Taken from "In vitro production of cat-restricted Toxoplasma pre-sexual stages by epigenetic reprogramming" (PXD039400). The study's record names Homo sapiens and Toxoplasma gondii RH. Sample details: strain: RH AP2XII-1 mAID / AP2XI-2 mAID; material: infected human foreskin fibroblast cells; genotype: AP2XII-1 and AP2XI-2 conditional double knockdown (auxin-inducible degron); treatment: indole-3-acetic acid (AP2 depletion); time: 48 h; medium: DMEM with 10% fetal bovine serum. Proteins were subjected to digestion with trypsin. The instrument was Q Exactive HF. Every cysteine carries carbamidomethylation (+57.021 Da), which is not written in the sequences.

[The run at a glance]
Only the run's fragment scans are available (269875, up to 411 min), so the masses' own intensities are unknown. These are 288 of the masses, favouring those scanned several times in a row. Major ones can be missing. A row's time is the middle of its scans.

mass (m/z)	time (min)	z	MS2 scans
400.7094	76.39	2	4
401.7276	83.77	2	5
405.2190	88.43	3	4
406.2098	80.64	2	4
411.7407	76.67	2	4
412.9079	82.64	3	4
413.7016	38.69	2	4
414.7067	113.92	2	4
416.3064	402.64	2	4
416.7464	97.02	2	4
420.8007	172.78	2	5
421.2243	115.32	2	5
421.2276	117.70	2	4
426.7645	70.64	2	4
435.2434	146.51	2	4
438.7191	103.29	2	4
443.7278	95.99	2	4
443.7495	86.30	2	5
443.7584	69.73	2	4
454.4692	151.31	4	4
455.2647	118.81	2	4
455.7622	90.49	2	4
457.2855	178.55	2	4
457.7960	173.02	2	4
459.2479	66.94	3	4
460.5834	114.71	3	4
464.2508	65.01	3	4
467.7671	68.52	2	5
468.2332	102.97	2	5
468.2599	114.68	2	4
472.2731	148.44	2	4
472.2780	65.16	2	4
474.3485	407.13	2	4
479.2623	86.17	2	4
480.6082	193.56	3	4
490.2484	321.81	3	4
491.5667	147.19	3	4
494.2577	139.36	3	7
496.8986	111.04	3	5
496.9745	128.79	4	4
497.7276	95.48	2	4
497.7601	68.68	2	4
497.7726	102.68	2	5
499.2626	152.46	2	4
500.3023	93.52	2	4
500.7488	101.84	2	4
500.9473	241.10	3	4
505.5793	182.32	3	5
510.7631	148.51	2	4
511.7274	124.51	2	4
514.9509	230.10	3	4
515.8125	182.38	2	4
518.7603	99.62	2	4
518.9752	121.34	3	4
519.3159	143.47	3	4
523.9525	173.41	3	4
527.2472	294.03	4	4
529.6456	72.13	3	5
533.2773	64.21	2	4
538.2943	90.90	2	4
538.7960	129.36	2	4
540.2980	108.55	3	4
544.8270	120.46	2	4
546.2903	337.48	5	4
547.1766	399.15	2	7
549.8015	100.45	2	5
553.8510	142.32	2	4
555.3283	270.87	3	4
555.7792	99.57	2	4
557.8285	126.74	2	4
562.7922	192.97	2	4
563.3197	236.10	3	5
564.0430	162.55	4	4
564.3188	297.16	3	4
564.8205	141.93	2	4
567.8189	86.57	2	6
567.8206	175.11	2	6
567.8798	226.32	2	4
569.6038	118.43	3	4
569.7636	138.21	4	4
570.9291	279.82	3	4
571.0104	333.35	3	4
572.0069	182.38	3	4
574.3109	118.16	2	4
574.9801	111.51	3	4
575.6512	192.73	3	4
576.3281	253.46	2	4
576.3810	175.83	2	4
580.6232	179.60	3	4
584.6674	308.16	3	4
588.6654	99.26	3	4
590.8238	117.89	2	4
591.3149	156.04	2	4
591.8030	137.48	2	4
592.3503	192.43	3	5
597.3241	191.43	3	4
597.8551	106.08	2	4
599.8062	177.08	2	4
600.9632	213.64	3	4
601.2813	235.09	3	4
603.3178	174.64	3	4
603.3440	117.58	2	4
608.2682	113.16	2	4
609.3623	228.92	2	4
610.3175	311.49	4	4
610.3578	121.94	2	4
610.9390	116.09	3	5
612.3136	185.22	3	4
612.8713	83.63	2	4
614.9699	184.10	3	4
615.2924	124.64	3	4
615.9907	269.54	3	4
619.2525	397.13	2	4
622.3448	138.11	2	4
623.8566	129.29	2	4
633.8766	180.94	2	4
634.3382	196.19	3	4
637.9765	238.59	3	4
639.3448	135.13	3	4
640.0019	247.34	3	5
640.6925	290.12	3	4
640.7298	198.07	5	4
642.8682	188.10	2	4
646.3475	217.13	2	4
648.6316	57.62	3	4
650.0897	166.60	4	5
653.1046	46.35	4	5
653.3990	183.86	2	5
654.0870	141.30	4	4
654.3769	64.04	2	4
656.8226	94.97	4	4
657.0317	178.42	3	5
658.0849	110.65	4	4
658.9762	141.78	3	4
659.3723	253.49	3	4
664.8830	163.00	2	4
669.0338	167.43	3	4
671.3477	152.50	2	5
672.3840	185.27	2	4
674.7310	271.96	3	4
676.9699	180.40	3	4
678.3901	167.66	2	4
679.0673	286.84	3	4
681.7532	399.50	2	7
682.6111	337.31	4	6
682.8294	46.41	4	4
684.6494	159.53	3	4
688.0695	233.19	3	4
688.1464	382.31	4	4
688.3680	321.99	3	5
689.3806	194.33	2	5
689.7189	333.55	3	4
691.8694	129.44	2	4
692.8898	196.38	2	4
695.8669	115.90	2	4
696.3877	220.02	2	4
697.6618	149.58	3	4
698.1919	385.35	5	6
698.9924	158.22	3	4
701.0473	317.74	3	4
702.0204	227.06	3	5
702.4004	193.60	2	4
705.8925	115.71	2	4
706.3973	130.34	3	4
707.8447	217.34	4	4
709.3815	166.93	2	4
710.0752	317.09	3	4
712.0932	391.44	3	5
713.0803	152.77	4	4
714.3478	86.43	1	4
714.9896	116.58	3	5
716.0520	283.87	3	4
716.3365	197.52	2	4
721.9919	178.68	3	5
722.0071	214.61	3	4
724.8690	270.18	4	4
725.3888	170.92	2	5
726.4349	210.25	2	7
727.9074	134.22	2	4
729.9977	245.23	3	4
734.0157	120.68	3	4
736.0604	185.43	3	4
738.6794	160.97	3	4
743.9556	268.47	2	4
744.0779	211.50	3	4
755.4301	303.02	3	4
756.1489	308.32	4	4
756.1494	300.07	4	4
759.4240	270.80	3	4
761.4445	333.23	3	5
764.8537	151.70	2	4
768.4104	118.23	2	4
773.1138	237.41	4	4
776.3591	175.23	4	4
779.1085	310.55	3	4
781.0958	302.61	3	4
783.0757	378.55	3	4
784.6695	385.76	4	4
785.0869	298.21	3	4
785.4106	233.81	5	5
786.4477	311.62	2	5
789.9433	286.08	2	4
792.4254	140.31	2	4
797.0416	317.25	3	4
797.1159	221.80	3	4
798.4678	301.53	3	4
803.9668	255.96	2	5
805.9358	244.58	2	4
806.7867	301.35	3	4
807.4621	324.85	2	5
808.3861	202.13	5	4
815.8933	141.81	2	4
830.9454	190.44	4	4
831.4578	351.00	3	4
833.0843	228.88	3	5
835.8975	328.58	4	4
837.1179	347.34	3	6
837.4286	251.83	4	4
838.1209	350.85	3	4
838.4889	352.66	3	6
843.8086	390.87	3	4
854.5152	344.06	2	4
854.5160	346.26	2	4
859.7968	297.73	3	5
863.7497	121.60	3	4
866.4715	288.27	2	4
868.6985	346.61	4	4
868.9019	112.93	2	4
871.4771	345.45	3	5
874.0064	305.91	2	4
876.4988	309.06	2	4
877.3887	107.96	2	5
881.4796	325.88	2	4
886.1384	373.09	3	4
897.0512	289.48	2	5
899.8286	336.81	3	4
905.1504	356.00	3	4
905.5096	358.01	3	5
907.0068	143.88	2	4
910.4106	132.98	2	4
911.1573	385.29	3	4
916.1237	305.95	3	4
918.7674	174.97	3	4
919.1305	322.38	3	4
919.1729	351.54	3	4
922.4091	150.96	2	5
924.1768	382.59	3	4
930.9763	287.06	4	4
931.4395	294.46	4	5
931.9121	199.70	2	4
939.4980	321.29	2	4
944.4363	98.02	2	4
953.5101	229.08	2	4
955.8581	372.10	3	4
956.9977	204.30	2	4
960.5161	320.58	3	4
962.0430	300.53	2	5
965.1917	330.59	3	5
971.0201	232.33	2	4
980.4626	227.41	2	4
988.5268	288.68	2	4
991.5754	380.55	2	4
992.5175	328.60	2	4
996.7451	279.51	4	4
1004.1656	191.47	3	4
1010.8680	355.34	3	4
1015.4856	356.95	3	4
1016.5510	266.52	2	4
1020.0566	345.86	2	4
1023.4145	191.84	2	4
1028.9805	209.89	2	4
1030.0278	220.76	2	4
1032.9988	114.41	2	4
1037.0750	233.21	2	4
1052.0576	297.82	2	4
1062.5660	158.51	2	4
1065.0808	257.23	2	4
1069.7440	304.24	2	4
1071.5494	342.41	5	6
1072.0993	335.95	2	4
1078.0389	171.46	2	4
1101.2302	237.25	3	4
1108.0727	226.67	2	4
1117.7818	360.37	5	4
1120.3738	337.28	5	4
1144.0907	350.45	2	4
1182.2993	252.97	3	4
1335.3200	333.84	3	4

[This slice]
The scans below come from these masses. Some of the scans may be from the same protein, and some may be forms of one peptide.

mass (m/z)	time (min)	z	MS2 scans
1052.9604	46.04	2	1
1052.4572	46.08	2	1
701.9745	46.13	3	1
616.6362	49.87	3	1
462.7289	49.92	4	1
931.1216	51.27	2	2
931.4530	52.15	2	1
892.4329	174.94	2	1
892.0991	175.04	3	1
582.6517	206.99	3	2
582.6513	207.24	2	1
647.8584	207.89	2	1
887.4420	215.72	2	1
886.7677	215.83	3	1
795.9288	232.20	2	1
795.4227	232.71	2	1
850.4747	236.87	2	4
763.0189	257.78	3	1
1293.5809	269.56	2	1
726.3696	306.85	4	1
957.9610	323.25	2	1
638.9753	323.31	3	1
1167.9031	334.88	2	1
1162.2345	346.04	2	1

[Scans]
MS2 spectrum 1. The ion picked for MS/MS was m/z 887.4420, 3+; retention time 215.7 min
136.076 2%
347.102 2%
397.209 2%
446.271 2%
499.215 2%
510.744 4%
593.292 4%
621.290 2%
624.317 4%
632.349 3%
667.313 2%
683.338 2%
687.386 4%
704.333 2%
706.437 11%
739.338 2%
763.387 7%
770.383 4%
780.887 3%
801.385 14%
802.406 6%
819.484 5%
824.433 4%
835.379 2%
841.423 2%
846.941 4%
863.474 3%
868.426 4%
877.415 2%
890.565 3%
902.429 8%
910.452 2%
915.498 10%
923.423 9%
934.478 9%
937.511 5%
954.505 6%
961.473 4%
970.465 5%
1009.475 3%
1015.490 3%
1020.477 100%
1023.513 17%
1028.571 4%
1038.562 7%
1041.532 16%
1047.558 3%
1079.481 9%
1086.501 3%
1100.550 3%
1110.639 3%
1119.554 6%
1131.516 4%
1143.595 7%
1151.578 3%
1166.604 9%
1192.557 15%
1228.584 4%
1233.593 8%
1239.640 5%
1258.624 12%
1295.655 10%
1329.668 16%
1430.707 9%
Sequence: IFLGDHSLASPTGENVPCMWGTLR as its M+2 isotope
Confidence: firm
Could also be: none found
Annotation: 446.271 (y4) | 499.215 (int(PTGEN)) | 510.744 (y8++) | 632.349 (y5) | 683.338 (b6) | 763.387 (y6) | 770.383 (b7) | 868.426 (b17++) | 923.423 (y7) | 954.505 (b9) | 1020.477 (y8) | 1023.513 (b10-H2O) | 1041.532 (b10) | 1119.554 (y9) | 1233.593 (y10) | 1239.640 (b12)

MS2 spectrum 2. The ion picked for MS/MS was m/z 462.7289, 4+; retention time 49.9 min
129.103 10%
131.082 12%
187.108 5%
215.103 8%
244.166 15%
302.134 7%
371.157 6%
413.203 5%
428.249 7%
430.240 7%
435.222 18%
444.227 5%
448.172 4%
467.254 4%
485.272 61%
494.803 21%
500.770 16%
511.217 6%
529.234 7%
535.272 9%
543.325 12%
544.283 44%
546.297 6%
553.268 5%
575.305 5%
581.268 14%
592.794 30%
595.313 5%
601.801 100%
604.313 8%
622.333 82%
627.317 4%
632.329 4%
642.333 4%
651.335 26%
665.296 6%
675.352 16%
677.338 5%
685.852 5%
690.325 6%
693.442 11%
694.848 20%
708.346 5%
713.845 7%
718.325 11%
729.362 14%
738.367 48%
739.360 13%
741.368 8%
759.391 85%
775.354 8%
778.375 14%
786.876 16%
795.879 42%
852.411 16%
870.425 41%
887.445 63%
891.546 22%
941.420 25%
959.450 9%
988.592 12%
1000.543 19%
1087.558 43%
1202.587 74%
Sequence: SAVDSSVDSIQHHGPSPK
Confidence: firm
Could also be: none found
Annotation: 129.103 (y1-H2O) | 131.082 (a2) | 187.108 (int(SV)) | 215.103 (int(VD)) | 244.166 (y2) | 302.134 (int(VDS)) | 428.249 (y4) | 435.222 (y8-H2O++) | 444.227 (y8++) | 467.254 (y5-H2O) | 485.272 (y5) | 500.770 (y9++) | 529.234 (b6-H2O) | 535.272 (y10-H2O++) | 544.283 (y10++) | 592.794 (y11-H2O++) | 601.801 (y11++) | 604.313 (y6-H2O) | 622.333 (y6) | 642.333 (y12-H2O++) | 651.335 (y12++) | 685.852 (y13-H2O++) | 694.848 (y13++) | 729.362 (y14-H2O++) | 738.367 (y14++) | 741.368 (y7-H2O) | 759.391 (y7) | 786.876 (y15-H2O++) | 795.879 (y15++) | 870.425 (y8-NH3) | 887.445 (y8) | 1000.543 (y9) | 1087.558 (y10) | 1202.587 (y11)

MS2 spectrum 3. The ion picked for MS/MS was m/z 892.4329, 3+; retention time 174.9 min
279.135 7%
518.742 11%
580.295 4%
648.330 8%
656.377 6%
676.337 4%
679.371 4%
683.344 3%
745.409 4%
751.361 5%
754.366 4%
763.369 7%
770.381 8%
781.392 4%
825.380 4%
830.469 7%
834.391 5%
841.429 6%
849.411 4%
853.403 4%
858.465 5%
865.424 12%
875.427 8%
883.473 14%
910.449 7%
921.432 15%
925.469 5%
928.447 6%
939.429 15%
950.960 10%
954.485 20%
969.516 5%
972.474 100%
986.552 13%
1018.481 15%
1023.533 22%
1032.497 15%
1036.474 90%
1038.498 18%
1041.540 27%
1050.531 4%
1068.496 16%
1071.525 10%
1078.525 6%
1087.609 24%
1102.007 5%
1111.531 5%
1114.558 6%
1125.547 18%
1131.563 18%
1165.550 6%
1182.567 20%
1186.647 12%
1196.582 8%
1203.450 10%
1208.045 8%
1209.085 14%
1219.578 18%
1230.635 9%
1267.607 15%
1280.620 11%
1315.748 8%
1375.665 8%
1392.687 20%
Sequence: IFLGDHSLASPTGENVPCM[Oxidation]WGTLR as its M+1 isotope
Confidence: fair
Could also be: IFLGDHSLASPTGEN[Deamidated]VPCM[Oxidation]WGTLR [speculative]
Either deamidation, or the instrument picked a heavier isotope.
Annotation, taking the likeliest candidate: 518.742 (y8++) | 683.344 (b6) | 770.381 (b7) | 875.427 (y7-CH4SO) | 883.473 (b8) | 939.429 (y7) | 972.474 (y8-CH4SO) | 1023.533 (b10-H2O) | 1036.474 (y8) | 1041.540 (b10)

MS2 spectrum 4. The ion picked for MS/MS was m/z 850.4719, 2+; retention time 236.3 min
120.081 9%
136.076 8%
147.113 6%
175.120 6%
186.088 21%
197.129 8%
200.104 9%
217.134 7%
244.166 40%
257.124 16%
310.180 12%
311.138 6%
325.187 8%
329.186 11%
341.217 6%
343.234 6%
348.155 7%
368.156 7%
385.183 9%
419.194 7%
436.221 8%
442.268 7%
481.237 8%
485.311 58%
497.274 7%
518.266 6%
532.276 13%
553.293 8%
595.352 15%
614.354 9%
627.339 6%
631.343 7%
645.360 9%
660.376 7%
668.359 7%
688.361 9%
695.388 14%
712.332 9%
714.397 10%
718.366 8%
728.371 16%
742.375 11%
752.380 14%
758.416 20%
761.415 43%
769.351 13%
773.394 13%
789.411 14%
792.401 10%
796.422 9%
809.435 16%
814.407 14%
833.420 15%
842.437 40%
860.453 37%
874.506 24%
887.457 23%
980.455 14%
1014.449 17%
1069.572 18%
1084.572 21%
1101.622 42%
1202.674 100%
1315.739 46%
Sequence: GQAQITNLLFEAAVPK
Confidence: firm
Could also be: none found
Annotation: 120.081 (immonium F) | 147.113 (y1) | 186.088 (b2) | 197.129 (int(VP)) | 200.104 (int(QA)) | 244.166 (y2) | 257.124 (b3) | 341.217 (int(NLL)) | 343.234 (y3) | 348.155 (int(FEA)) | 368.156 (b4-NH3) | 385.183 (b4) | 419.194 (int(FEAA)) | 442.268 (int(ITNL)) | 481.237 (b5-NH3) | 485.311 (y5) | 614.354 (y6) | 761.415 (y7) | 874.506 (y8) | 1069.572 (b10-NH3) | 1101.622 (y10) | 1202.674 (y11)

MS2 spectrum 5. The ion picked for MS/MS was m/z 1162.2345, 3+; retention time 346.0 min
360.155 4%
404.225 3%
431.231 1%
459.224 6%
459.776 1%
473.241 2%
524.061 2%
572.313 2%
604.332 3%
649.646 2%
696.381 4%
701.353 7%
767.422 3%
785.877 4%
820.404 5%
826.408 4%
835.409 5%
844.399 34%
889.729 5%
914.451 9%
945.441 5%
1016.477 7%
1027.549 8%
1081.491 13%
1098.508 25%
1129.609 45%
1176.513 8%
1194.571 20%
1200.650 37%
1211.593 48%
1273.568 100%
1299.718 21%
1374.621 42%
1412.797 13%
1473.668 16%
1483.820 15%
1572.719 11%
Sequence: QWSEMSHLVIPFDVIEVVTPCATPPMDQTR as its M+1 isotope
Confidence: good
Could also be: none found
Annotation: 360.155 (int(PFD)) | 404.225 (y3) | 459.224 (int(PFDV)) | 473.241 (int(IPFD)) | 701.353 (int(PFDVIE)) | 785.877 (b13++) | 826.408 (b14-H2O++) | 835.409 (b14++) | 844.399 (y7) | 945.441 (y8) | 1016.477 (y9) | 1081.491 (b9-NH3) | 1098.508 (b9) | 1176.513 (y10) | 1194.571 (b10-NH3) | 1211.593 (b10) | 1273.568 (y11) | 1374.621 (y12) | 1473.668 (y13)

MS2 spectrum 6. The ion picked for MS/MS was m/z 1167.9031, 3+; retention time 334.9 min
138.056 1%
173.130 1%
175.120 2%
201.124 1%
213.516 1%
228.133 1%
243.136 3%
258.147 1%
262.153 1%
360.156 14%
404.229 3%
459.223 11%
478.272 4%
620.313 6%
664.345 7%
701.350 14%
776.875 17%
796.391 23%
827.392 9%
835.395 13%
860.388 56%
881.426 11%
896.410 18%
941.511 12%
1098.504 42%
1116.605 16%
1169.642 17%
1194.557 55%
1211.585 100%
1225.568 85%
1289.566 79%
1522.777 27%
Sequence: QWSEMSHLVIPFDVIEVVTPCATPPM[Oxidation]DQTR as its M+2 isotope
Confidence: tentative
Could also be: none found
Annotation: 173.130 (int(VT-CO)) | 175.120 (y1) | 201.124 (int(VT)) | 243.136 (int(IE)) | 360.156 (int(PFD)) | 404.229 (y3) | 459.223 (int(PFDV)) | 701.350 (int(PFDVIE)) | 776.875 (b13-H2O++) | 796.391 (y7-CH4SO) | 835.395 (b14++) | 860.388 (y7) | 1098.504 (b9) | 1194.557 (b10-NH3) | 1211.585 (b10) | 1225.568 (y11-CH4SO) | 1289.566 (y11)

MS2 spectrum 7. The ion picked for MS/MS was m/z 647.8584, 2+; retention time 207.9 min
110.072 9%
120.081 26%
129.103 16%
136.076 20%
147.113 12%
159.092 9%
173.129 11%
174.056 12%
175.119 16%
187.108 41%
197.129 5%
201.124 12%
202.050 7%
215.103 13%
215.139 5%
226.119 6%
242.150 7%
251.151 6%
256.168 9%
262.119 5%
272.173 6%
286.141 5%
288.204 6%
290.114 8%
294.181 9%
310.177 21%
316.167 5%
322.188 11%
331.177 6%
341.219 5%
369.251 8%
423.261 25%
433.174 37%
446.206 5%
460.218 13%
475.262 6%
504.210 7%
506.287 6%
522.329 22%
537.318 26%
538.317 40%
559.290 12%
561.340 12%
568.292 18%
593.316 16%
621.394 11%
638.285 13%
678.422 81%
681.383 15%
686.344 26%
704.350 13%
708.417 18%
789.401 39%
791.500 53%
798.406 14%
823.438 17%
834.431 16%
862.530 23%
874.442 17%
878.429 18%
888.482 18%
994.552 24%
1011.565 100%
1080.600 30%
Sequence: DVW[Dioxidation]ALGVVLYK
Confidence: good
Could also be: none found
Annotation: 129.103 (y1-H2O) | 136.076 (immonium Y) | 147.113 (y1) | 159.092 (immonium W) | 187.108 (a2) | 215.103 (b2) | 242.150 (int(ALG)) | 256.168 (int(GVV)) | 310.177 (y2) | 341.219 (int(ALGV)) | 369.251 (int(LGVV)) | 423.261 (y3) | 433.174 (b3) | 460.218 (int(W[Dioxidation]ALG)) | 504.210 (b4) | 522.329 (y4) | 621.394 (y5) | 678.422 (y6) | 791.500 (y7) | 862.530 (y8) | 1080.600 (y9)

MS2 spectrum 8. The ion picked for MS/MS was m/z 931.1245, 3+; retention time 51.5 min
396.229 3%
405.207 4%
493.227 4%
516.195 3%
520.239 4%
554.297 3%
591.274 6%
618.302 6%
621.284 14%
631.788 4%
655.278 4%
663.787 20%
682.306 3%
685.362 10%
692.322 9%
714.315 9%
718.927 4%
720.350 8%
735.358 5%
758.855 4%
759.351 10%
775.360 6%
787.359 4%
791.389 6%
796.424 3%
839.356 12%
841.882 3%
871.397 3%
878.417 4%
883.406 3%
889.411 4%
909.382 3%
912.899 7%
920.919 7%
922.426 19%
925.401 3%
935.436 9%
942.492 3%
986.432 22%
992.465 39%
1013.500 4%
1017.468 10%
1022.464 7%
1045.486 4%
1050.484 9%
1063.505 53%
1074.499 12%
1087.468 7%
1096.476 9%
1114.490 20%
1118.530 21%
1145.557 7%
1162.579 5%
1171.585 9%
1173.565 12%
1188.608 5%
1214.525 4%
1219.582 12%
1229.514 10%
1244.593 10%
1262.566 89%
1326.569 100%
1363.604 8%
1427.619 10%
Sequence: ASPQGIPPHASGAPSSGAGVAGGSAVGASSGDK as its M+2 isotope
Confidence: good
Could also be: none found
Annotation: 493.227 (y5) | 554.297 (b6) | 621.284 (y7) | 720.350 (y8) | 791.389 (y9) | 878.417 (y10) | 935.436 (y11) | 992.465 (y12) | 1045.486 (y13-H2O) | 1063.505 (y13) | 1118.530 (y27++) | 1145.557 (y14-NH3) | 1162.579 (y14) | 1171.585 (b13) | 1219.582 (y15)

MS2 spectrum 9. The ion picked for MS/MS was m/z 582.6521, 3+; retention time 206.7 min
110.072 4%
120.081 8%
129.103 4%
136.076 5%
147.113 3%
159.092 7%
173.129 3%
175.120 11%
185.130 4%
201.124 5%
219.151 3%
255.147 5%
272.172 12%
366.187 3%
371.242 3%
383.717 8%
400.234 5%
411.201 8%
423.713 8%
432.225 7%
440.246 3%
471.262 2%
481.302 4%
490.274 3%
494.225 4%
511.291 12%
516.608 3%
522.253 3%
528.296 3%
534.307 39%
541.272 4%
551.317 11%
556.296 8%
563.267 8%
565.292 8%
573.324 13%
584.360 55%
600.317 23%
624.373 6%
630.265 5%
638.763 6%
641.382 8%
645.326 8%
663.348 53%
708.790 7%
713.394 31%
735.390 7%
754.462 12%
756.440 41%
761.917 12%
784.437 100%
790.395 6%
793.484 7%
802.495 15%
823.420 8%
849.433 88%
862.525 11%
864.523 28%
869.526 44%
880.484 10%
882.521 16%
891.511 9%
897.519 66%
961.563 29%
Sequence: RVQSELAIWEYVPR
Confidence: firm
Could also be: none found
Annotation: 136.076 (immonium Y) | 159.092 (immonium W) | 175.120 (y1) | 185.130 (int(LA)) | 255.147 (y2-NH3) | 272.172 (y2) | 371.242 (y3) | 383.717 (b7-H2O++) | 471.262 (b4) | 534.307 (y4) | 600.317 (b5) | 663.348 (y5) | 713.394 (b6) | 756.440 (a7) | 784.437 (b7) | 849.433 (y6) | 869.526 (a8) | 880.484 (b8-NH3) | 897.519 (b8)

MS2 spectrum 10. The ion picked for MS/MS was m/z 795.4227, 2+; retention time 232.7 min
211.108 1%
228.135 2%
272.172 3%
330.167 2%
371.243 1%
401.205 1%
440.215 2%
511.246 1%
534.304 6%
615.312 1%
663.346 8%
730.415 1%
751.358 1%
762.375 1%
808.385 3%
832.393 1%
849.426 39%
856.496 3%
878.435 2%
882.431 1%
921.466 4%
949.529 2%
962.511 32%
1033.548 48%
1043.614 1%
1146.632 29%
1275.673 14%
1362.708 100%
Compared with scan 9, the neutral mass is about 156.10 Da lighter. The peaks in common include that scan's y2, y3, y4, y5 and y6.
Sequence: VQSELAIWEYVPR
Confidence: firm
Could also be: none found
Annotation: 211.108 (b2-NH3) | 228.135 (b2) | 272.172 (y2) | 330.167 (int(SEL)) | 371.243 (y3) | 401.205 (int(SELA)) | 534.304 (y4) | 663.346 (y5) | 832.393 (y6-NH3) | 849.426 (y6) | 962.511 (y7) | 1033.548 (y8) | 1146.632 (y9) | 1275.673 (y10) | 1362.708 (y11)

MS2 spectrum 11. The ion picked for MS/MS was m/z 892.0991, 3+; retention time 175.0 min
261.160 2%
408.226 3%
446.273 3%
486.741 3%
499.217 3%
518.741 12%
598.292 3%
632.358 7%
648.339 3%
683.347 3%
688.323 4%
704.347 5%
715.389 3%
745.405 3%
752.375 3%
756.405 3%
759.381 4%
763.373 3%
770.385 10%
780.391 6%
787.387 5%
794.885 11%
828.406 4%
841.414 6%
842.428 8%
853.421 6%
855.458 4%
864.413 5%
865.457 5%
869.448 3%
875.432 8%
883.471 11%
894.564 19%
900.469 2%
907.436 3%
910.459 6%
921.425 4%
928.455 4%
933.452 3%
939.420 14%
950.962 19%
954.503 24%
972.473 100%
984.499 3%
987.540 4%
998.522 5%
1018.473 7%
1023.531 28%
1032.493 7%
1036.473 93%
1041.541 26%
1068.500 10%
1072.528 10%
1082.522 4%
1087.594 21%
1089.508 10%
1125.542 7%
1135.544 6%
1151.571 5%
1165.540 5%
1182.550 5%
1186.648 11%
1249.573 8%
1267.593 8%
Sequence: IFLGDHSLASPTGENVPCM[Oxidation]WGTLR
Confidence: firm
Could also be: none found
Annotation: 261.160 (b2) | 446.273 (y4) | 486.741 (y8-CH4SO++) | 499.217 (int(PTGEN)) | 518.741 (y8++) | 632.358 (y5) | 683.347 (b6) | 704.347 (b14-H2O++) | 715.389 (y6-CH4SO) | 752.375 (b7-H2O) | 770.385 (b7) | 865.457 (b8-H2O) | 883.471 (b8) | 939.420 (y7) | 954.503 (b9) | 972.473 (y8-CH4SO) | 1018.473 (y8-H2O) | 1023.531 (b10-H2O) | 1036.473 (y8) | 1041.541 (b10) | 1135.544 (y9) | 1249.573 (y10)

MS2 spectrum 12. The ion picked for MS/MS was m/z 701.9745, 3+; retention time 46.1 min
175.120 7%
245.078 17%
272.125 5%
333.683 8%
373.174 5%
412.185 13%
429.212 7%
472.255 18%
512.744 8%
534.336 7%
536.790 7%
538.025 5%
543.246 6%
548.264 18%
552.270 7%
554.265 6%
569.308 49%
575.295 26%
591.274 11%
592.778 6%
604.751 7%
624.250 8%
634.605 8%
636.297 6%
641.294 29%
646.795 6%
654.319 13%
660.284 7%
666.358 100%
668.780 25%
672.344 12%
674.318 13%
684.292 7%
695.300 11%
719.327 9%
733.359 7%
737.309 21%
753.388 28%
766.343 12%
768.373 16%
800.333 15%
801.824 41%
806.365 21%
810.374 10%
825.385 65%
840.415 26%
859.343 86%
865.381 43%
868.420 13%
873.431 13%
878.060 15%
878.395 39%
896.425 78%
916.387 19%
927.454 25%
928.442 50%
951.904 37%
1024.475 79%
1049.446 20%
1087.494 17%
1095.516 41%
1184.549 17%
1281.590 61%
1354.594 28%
Sequence: KGENPGAGGGAQAGSDIGSTEED
Confidence: good
Could also be: none found
Annotation: 245.078 (y2-H2O) | 373.174 (int(GSDI)) | 412.185 (b4-NH3) | 429.212 (b4) | 512.744 (b12++) | 548.264 (b13++) | 654.319 (b7) | 768.373 (b9) | 806.365 (b19++) | 825.385 (b10) | 878.395 (b11-H2O) | 896.425 (b11) | 1024.475 (b12) | 1095.516 (b13) | 1354.594 (b16)
Apparently also in the isolation window: LPSSSTTNASPPKHDPPCSSSPPPAER (4+), giving 175.120 (y1) | 472.255 (y4) | 569.308 (y5) | 666.358 (y6) | 753.388 (y7) | 927.454 (y9) | 1281.590 (y12)

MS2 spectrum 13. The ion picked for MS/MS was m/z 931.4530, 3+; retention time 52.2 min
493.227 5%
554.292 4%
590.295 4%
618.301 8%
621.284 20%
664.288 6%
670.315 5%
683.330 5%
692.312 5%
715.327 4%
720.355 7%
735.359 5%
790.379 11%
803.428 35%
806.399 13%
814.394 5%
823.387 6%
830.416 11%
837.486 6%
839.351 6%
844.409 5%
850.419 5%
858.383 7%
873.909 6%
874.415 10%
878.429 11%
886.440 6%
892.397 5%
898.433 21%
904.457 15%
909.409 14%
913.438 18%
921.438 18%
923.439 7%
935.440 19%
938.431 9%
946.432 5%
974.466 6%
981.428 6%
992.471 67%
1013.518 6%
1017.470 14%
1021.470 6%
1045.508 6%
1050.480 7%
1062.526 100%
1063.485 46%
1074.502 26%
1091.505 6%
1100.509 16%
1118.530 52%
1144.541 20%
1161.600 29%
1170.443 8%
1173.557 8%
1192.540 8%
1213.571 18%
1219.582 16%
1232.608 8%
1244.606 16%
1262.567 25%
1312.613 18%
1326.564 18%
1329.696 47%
Sequence: ASPQGIPPHASGAPSSGAGVAGGSAVGASSGDK as its M+3 isotope
Confidence: fair
Could also be: ASPQ[Deamidated]GIPPHASGAPSSGAGVAGGSAVGASSGDK as its M+2 isotope [speculative]
Either deamidation, or the instrument picked a heavier isotope.
Annotation, taking the likeliest candidate: 493.227 (y5) | 554.292 (b6) | 621.284 (y7) | 720.355 (y8) | 814.394 (b19++) | 873.909 (y22++) | 874.415 (y22++ isotope) | 878.429 (y10) | 935.440 (y11) | 974.466 (y12-H2O) | 992.471 (y12) | 1021.470 (y25++) | 1045.508 (y13-H2O) | 1063.485 (y13) | 1118.530 (y27++) | 1144.541 (y14-H2O) | 1219.582 (y15)

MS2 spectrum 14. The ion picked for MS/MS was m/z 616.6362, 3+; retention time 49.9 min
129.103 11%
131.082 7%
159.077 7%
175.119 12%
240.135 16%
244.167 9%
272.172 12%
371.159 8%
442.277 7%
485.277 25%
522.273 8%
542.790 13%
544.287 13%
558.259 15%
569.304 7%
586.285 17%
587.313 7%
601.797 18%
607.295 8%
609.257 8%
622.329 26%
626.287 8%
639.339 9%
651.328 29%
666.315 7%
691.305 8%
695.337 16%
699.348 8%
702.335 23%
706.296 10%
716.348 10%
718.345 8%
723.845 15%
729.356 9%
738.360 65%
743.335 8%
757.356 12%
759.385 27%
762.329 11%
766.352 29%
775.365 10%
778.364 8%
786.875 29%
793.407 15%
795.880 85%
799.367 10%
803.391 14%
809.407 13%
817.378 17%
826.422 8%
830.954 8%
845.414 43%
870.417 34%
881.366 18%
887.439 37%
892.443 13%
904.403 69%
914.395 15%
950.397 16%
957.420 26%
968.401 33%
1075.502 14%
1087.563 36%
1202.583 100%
The same neutral mass as scan 2, in a different charge state and at about the same time. Shared peaks include scan 2's y8, y10, y10++, y11, y11++, y12++, y14++ and y15++.
Sequence: SAVDSSVDSIQHHGPSPK
Confidence: firm
Could also be: none found
Annotation: 129.103 (y1-H2O) | 131.082 (a2) | 159.077 (b2) | 240.135 (b3-H2O) | 244.167 (y2) | 485.277 (y5) | 544.287 (y10++) | 601.797 (y11++) | 622.329 (y6) | 651.328 (y12++) | 729.356 (y14-H2O++) | 738.360 (y14++) | 743.335 (b8-H2O) | 759.385 (y7) | 786.875 (y15-H2O++) | 795.880 (y15++) | 845.414 (y16++) | 870.417 (y8-NH3) | 887.439 (y8) | 1087.563 (y10) | 1202.583 (y11)

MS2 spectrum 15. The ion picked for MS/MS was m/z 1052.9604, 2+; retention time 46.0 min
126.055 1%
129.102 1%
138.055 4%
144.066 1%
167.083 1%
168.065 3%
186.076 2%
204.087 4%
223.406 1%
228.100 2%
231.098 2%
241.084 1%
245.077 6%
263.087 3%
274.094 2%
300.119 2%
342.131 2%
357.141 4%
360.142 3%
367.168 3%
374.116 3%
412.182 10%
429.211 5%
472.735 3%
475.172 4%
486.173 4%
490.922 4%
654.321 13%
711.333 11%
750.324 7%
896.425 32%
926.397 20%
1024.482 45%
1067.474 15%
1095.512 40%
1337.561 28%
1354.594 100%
Sequence: KGENPGAGGGAQAGSDIGSTEED as its M+1 isotope
Confidence: good
Could also be: none found
Annotation: 231.098 (int(TE)) | 245.077 (y2-H2O) | 263.087 (y2) | 342.131 (int(TEE-H2O)) | 360.142 (int(TEE)) | 374.116 (y3-H2O) | 412.182 (b4-NH3) | 429.211 (b4) | 475.172 (y4-H2O) | 654.321 (b7) | 711.333 (b8) | 750.324 (y7) | 896.425 (b11) | 1024.482 (b12) | 1095.512 (b13) | 1337.561 (b16-NH3) | 1354.594 (b16)

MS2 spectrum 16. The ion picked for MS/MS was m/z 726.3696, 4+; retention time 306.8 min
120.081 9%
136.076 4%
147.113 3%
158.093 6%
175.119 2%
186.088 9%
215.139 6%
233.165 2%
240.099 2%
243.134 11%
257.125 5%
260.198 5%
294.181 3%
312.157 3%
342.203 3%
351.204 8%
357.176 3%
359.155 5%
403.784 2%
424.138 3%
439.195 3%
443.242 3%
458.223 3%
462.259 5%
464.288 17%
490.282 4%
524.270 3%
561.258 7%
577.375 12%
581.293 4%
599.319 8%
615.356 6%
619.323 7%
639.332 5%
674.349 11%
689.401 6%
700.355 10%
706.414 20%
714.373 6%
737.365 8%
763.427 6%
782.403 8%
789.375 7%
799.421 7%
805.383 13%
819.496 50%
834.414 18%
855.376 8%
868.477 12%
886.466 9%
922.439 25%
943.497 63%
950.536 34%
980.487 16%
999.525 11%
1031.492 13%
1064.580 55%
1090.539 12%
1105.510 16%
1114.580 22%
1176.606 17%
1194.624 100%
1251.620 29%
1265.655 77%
Sequence: LEVTEQVFLANMYLHDMGLVHSDIK
Confidence: firm
Could also be: none found
Annotation: 120.081 (immonium F) | 136.076 (immonium Y) | 147.113 (y1) | 215.139 (a2) | 243.134 (b2) | 260.198 (y2) | 342.203 (b3) | 443.242 (b4) | 462.259 (y4) | 581.293 (y5-H2O) | 599.319 (y5) | 674.349 (y12-NH3++) | 700.355 (b6) | 782.403 (b7-NH3) | 799.421 (b7) | 868.477 (y8) | 922.439 (y16++) | 999.525 (y9) | 1251.620 (y11)
Apparently also in the isolation window: NAAENMLEILGFK (2+), giving 186.088 (b2) | 257.125 (b3) | 294.181 (y2) | 351.204 (y3) | 464.288 (y4) | 577.375 (y5) | 706.414 (y6) | 819.496 (y7) | 950.536 (y8) | 1064.580 (y9)

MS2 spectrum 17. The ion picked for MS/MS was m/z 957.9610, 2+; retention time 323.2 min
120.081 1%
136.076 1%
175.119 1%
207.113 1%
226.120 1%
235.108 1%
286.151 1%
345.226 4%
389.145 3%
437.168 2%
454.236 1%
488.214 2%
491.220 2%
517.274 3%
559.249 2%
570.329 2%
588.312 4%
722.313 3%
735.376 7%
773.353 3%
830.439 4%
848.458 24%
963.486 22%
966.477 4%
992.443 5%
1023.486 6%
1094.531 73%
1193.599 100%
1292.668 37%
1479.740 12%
Sequence: YASDWVVMDLFAGDVAR
Confidence: firm
Could also be: none found
Annotation: 120.081 (immonium F) | 136.076 (immonium Y) | 175.119 (y1) | 207.113 (a2) | 235.108 (b2) | 345.226 (y3) | 389.145 (int(SDW)) | 437.168 (b4) | 488.214 (int(SDWV)) | 517.274 (y5) | 588.312 (y6) | 722.313 (b6) | 735.376 (y7) | 848.458 (y8) | 963.486 (y9) | 1094.531 (y10) | 1193.599 (y11) | 1292.668 (y12)

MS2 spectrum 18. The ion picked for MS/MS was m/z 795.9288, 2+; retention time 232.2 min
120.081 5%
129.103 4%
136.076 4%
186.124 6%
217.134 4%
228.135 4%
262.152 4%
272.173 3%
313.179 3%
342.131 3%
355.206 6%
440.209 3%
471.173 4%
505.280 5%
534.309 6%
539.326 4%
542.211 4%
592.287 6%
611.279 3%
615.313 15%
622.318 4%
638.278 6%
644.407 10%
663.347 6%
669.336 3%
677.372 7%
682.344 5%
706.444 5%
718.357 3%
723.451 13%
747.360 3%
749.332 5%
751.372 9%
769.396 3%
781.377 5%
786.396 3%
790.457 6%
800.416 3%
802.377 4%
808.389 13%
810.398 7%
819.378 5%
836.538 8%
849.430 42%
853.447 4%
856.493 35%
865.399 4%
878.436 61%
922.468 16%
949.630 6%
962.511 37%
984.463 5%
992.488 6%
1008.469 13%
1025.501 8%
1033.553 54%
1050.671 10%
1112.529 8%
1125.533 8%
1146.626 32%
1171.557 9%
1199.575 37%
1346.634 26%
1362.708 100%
Sequence: VQSELAIWEYVPR as its M+1 isotope
Confidence: firm
Could also be: none found
Annotation: 136.076 (immonium Y) | 228.135 (b2) | 272.173 (y2) | 534.309 (y4) | 663.347 (y5) | 849.430 (y6) | 962.511 (y7) | 1033.553 (y8) | 1146.626 (y9) | 1362.708 (y11)

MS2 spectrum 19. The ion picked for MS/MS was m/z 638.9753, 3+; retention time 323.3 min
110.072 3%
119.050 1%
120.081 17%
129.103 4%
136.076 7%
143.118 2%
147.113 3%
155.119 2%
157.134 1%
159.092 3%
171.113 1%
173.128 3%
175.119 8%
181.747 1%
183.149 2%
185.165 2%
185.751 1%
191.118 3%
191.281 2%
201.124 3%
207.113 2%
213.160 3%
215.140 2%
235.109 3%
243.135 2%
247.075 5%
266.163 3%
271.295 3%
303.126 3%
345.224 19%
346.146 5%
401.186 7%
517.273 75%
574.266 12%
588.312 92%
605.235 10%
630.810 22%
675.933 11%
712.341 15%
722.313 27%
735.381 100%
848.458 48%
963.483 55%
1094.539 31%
The same neutral mass as scan 17, at another charge and at about the same time. The peaks in common include scan 17's y1, y3, y5, y6, y7, y8, y9 and y10.
Sequence: YASDWVVMDLFAGDVAR
Confidence: firm
Could also be: none found
Annotation: 120.081 (immonium F) | 136.076 (immonium Y) | 143.118 (int(VA-CO)) | 159.092 (immonium W) | 171.113 (int(VA)) | 175.119 (y1) | 207.113 (a2) | 235.109 (b2) | 247.075 (int(MD)) | 345.224 (y3) | 346.146 (int(VMD)) | 517.273 (y5) | 588.312 (y6) | 605.235 (b5-H2O) | 722.313 (b6) | 735.381 (y7) | 848.458 (y8) | 963.483 (y9) | 1094.539 (y10)

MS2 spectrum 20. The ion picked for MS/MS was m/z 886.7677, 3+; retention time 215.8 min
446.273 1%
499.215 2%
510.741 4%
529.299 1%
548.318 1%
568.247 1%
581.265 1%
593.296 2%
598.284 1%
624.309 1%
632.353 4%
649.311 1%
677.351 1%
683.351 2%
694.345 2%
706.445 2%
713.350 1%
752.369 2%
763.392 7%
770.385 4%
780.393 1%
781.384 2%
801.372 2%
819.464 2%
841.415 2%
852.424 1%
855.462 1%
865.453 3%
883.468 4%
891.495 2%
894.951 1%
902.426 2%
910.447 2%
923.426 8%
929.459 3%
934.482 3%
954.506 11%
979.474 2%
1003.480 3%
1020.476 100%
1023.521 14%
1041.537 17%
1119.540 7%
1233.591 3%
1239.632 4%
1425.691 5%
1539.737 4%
Relative to scan 11, this peptide measures about 15.99 Da lighter. Recurring here: scan 11's b6, b7, b8, b9, b10, y4 and y5. Moved by the same mass, divided by the ion's charge: scan 11's y7 to 923.426, y8 to 1020.476, y8++ to 510.741, y9 to 1119.540, y10 to 1233.591.
Sequence: IFLGDHSLASPTGENVPCMWGTLR
Confidence: firm
Could also be: none found
Annotation: 446.273 (y4) | 499.215 (int(PTGEN)) | 510.741 (y8++) | 598.284 (int(PTGENV)) | 632.353 (y5) | 683.351 (b6) | 713.350 (b14++) | 752.369 (b7-H2O) | 763.392 (y6) | 770.385 (b7) | 865.453 (b8-H2O) | 883.468 (b8) | 923.426 (y7) | 954.506 (b9) | 979.474 (y18-H2O++) | 1020.476 (y8) | 1023.521 (b10-H2O) | 1041.537 (b10) | 1119.540 (y9) | 1233.591 (y10) | 1239.632 (b12) | 1425.691 (b14) | 1539.737 (b15)

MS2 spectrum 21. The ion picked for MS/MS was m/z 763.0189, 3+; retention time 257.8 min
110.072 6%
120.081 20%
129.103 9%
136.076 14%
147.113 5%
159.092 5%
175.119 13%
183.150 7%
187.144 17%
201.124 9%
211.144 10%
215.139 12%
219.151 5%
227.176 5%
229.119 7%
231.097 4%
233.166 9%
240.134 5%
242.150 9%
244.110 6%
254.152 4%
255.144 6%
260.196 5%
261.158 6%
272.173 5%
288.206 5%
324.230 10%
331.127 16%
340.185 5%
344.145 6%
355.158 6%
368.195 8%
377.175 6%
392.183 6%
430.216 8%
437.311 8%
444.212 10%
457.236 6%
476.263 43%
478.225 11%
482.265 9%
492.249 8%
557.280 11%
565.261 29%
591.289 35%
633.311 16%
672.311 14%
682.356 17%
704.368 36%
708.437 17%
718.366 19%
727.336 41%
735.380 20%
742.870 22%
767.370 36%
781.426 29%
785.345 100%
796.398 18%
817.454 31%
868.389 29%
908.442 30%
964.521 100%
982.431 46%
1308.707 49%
Sequence: TNDLLDLDDLLNM[Oxidation]GYSSESR
Confidence: good
Could also be: none found
Annotation: 136.076 (immonium Y) | 175.119 (y1) | 331.127 (b3) | 444.212 (b4) | 478.225 (y4) | 565.261 (y5) | 672.311 (b6) | 785.345 (y7) | 982.431 (y9-CH4SO)

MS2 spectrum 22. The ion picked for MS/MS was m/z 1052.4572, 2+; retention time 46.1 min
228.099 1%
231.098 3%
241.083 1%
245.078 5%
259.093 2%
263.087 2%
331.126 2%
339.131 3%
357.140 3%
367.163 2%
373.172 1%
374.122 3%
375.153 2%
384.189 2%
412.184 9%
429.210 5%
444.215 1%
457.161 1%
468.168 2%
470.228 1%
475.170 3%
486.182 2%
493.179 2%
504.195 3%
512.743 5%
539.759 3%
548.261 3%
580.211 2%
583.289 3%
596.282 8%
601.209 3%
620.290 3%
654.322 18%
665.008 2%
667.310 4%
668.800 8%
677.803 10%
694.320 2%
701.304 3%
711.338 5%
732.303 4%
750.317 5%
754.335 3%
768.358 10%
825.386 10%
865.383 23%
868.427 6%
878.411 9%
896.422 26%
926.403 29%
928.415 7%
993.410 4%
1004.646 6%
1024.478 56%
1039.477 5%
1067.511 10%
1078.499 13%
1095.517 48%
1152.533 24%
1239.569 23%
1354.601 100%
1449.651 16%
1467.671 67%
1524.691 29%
The same neutral mass as scan 12, at another charge and at about the same time. The peaks in common include that scan's b9, b10, b11, b12, b12++, b13, b13++ and b16.
Sequence: KGENPGAGGGAQAGSDIGSTEED
Confidence: firm
Could also be: none found
Annotation: 231.098 (int(TE)) | 241.083 (int(EE-H2O)) | 245.078 (y2-H2O) | 259.093 (int(EE)) | 263.087 (y2) | 331.126 (int(AGSD)) | 373.172 (int(GSDI)) | 374.122 (y3-H2O) | 375.153 (int(GSTE)) | 412.184 (b4-NH3) | 429.210 (b4) | 475.170 (y4-H2O) | 493.179 (y4) | 512.743 (b12++) | 548.261 (b13++) | 580.211 (y5) | 583.289 (b6) | 620.290 (b15++) | 654.322 (b7) | 668.800 (b16-H2O++) | 677.803 (b16++) | 694.320 (b8-NH3) | 711.338 (b8) | 732.303 (y7-H2O) | 750.317 (y7) | 754.335 (b18-NH3++) | 768.358 (b9) | 825.386 (b10) | 868.427 (a11) | 878.411 (b11-H2O) | 896.422 (b11) | 1024.478 (b12) | 1078.499 (b13-NH3) | 1095.517 (b13) | 1152.533 (b14) | 1239.569 (b15) | 1354.601 (b16) | 1449.651 (b17-H2O) | 1467.671 (b17) | 1524.691 (b18)

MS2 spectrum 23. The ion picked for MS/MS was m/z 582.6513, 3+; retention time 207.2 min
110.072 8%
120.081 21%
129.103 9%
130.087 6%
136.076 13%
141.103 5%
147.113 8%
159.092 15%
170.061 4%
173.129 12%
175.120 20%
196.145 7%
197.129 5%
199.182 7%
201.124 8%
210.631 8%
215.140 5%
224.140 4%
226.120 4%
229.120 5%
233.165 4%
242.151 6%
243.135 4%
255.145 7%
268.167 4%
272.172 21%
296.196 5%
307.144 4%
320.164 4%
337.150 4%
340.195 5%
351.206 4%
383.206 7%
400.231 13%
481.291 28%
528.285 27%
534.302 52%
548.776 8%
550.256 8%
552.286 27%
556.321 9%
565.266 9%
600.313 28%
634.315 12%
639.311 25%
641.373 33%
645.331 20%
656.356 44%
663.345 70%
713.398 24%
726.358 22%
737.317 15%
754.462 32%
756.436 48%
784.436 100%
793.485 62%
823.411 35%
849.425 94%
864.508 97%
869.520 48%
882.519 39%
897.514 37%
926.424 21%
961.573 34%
Same precursor as scan 9. Recurring here: that scan's b6, b7, b8, y1, y2, y4, y5 and y6.
Sequence: RVQSELAIWEYVPR
Confidence: firm
Could also be: none found
Annotation: 136.076 (immonium Y) | 159.092 (immonium W) | 175.120 (y1) | 255.145 (y2-NH3) | 272.172 (y2) | 534.302 (y4) | 600.313 (b5) | 645.331 (y5-H2O) | 663.345 (y5) | 713.398 (b6) | 756.436 (a7) | 784.436 (b7) | 849.425 (y6) | 869.520 (a8) | 897.514 (b8)

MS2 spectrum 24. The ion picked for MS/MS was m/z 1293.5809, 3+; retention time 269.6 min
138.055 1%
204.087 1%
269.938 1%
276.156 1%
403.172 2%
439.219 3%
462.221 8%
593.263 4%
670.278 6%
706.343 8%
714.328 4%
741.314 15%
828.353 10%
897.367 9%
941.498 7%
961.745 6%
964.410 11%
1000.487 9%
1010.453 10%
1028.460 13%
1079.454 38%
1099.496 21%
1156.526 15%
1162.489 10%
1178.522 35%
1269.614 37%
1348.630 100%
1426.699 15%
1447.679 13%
Sequence: SHGETSAASSLAGLGATDEDGDAEEAVGLVDEELMGEEK as its M+2 isotope
Confidence: good
Could also be: none found
Annotation: 276.156 (y2) | 462.221 (y4) | 593.263 (y5) | 670.278 (b7) | 706.343 (y6) | 741.314 (b8) | 828.353 (b9) | 897.367 (b10-H2O) | 964.410 (y8) | 1010.453 (y19++) | 1028.460 (b11) | 1079.454 (y9) | 1099.496 (b12) | 1156.526 (b13) | 1178.522 (y10) | 1269.614 (b14) | 1348.630 (y12) | 1447.679 (y13)

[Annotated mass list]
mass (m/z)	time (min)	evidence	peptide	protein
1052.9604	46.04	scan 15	KGENPGAGGGAQAGSDIGSTEED as its M+1 isotope	Rhoptry kinase family protein ROP21 (V4YUJ7)
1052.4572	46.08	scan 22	KGENPGAGGGAQAGSDIGSTEED	Rhoptry kinase family protein ROP21 (V4YUJ7)
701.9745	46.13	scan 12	KGENPGAGGGAQAGSDIGSTEED	Rhoptry kinase family protein ROP21 (V4YUJ7)
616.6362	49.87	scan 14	SAVDSSVDSIQHHGPSPK	Rhoptry kinase family protein ROP21 (V4YUJ7)
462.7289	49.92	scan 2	SAVDSSVDSIQHHGPSPK	Rhoptry kinase family protein ROP21 (V4YUJ7)
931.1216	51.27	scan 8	ASPQGIPPHASGAPSSGAGVAGGSAVGASSGDK as its M+2 isotope	AP-1 complex subunit gamma (B6K954)
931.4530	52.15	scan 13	ASPQGIPPHASGAPSSGAGVAGGSAVGASSGDK as its M+3 isotope (uncertain)	AP-1 complex subunit gamma (B6K954)
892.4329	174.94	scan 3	IFLGDHSLASPTGENVPCM[Oxidation]WGTLR as its M+1 isotope (uncertain)	Rhoptry kinase family protein ROP21 (V4YUJ7)
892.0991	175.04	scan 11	IFLGDHSLASPTGENVPCM[Oxidation]WGTLR	Rhoptry kinase family protein ROP21 (V4YUJ7)
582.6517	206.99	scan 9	RVQSELAIWEYVPR	Rhoptry kinase family protein ROP21 (V4YUJ7)
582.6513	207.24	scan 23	RVQSELAIWEYVPR	Rhoptry kinase family protein ROP21 (V4YUJ7)
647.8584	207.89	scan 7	DVW[Dioxidation]ALGVVLYK	Rhoptry kinase family protein ROP21 (V4YUJ7)
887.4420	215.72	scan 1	IFLGDHSLASPTGENVPCMWGTLR as its M+2 isotope	Rhoptry kinase family protein ROP21 (V4YUJ7)
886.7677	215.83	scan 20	IFLGDHSLASPTGENVPCMWGTLR	Rhoptry kinase family protein ROP21 (V4YUJ7)
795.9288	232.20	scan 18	VQSELAIWEYVPR as its M+1 isotope	Rhoptry kinase family protein ROP21 (V4YUJ7)
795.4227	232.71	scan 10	VQSELAIWEYVPR	Rhoptry kinase family protein ROP21 (V4YUJ7)
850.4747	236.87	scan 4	GQAQITNLLFEAAVPK	AP-1 complex subunit gamma (B6K954)
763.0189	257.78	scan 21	TNDLLDLDDLLNM[Oxidation]GYSSESR	AP-1 complex subunit gamma (B6K954)
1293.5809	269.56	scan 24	SHGETSAASSLAGLGATDEDGDAEEAVGLVDEELMGEEK as its M+2 isotope	Rhoptry kinase family protein ROP21 (V4YUJ7)
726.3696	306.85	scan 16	LEVTEQVFLANMYLHDMGLVHSDIK	Rhoptry kinase family protein ROP21 (V4YUJ7)
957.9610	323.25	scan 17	YASDWVVMDLFAGDVAR	Rhoptry kinase family protein ROP21 (V4YUJ7)
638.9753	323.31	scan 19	YASDWVVMDLFAGDVAR	Rhoptry kinase family protein ROP21 (V4YUJ7)
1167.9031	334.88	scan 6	QWSEMSHLVIPFDVIEVVTPCATPPM[Oxidation]DQTR as its M+2 isotope (uncertain)	Rhoptry kinase family protein ROP21 (V4YUJ7), if the peptide is right
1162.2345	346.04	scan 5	QWSEMSHLVIPFDVIEVVTPCATPPMDQTR as its M+1 isotope	Rhoptry kinase family protein ROP21 (V4YUJ7)

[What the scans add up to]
- Scans 1, 2, 3, 5, 7, 9, 10, 11, 12, 14, 15, 16, 17, 18, 19, 20, 22, 23 and 24: 10 peptides of Rhoptry kinase family protein ROP21 (TGVEG_263220, V4YUJ7, Toxoplasma gondii). These scans cover residues 137-175, 274-291, 461-474, 480-526, 539-563, 575-598, 622-632 and 728-750 of its 750 residues. Scan 6 may belong here too.
- Scans 4, 8, 13 and 21: 3 peptides of AP-1 complex subunit gamma (BN1205_098730, B6K954, Toxoplasma gondii). These scans cover residues 711-763 and 923-938 of its 1010 residues.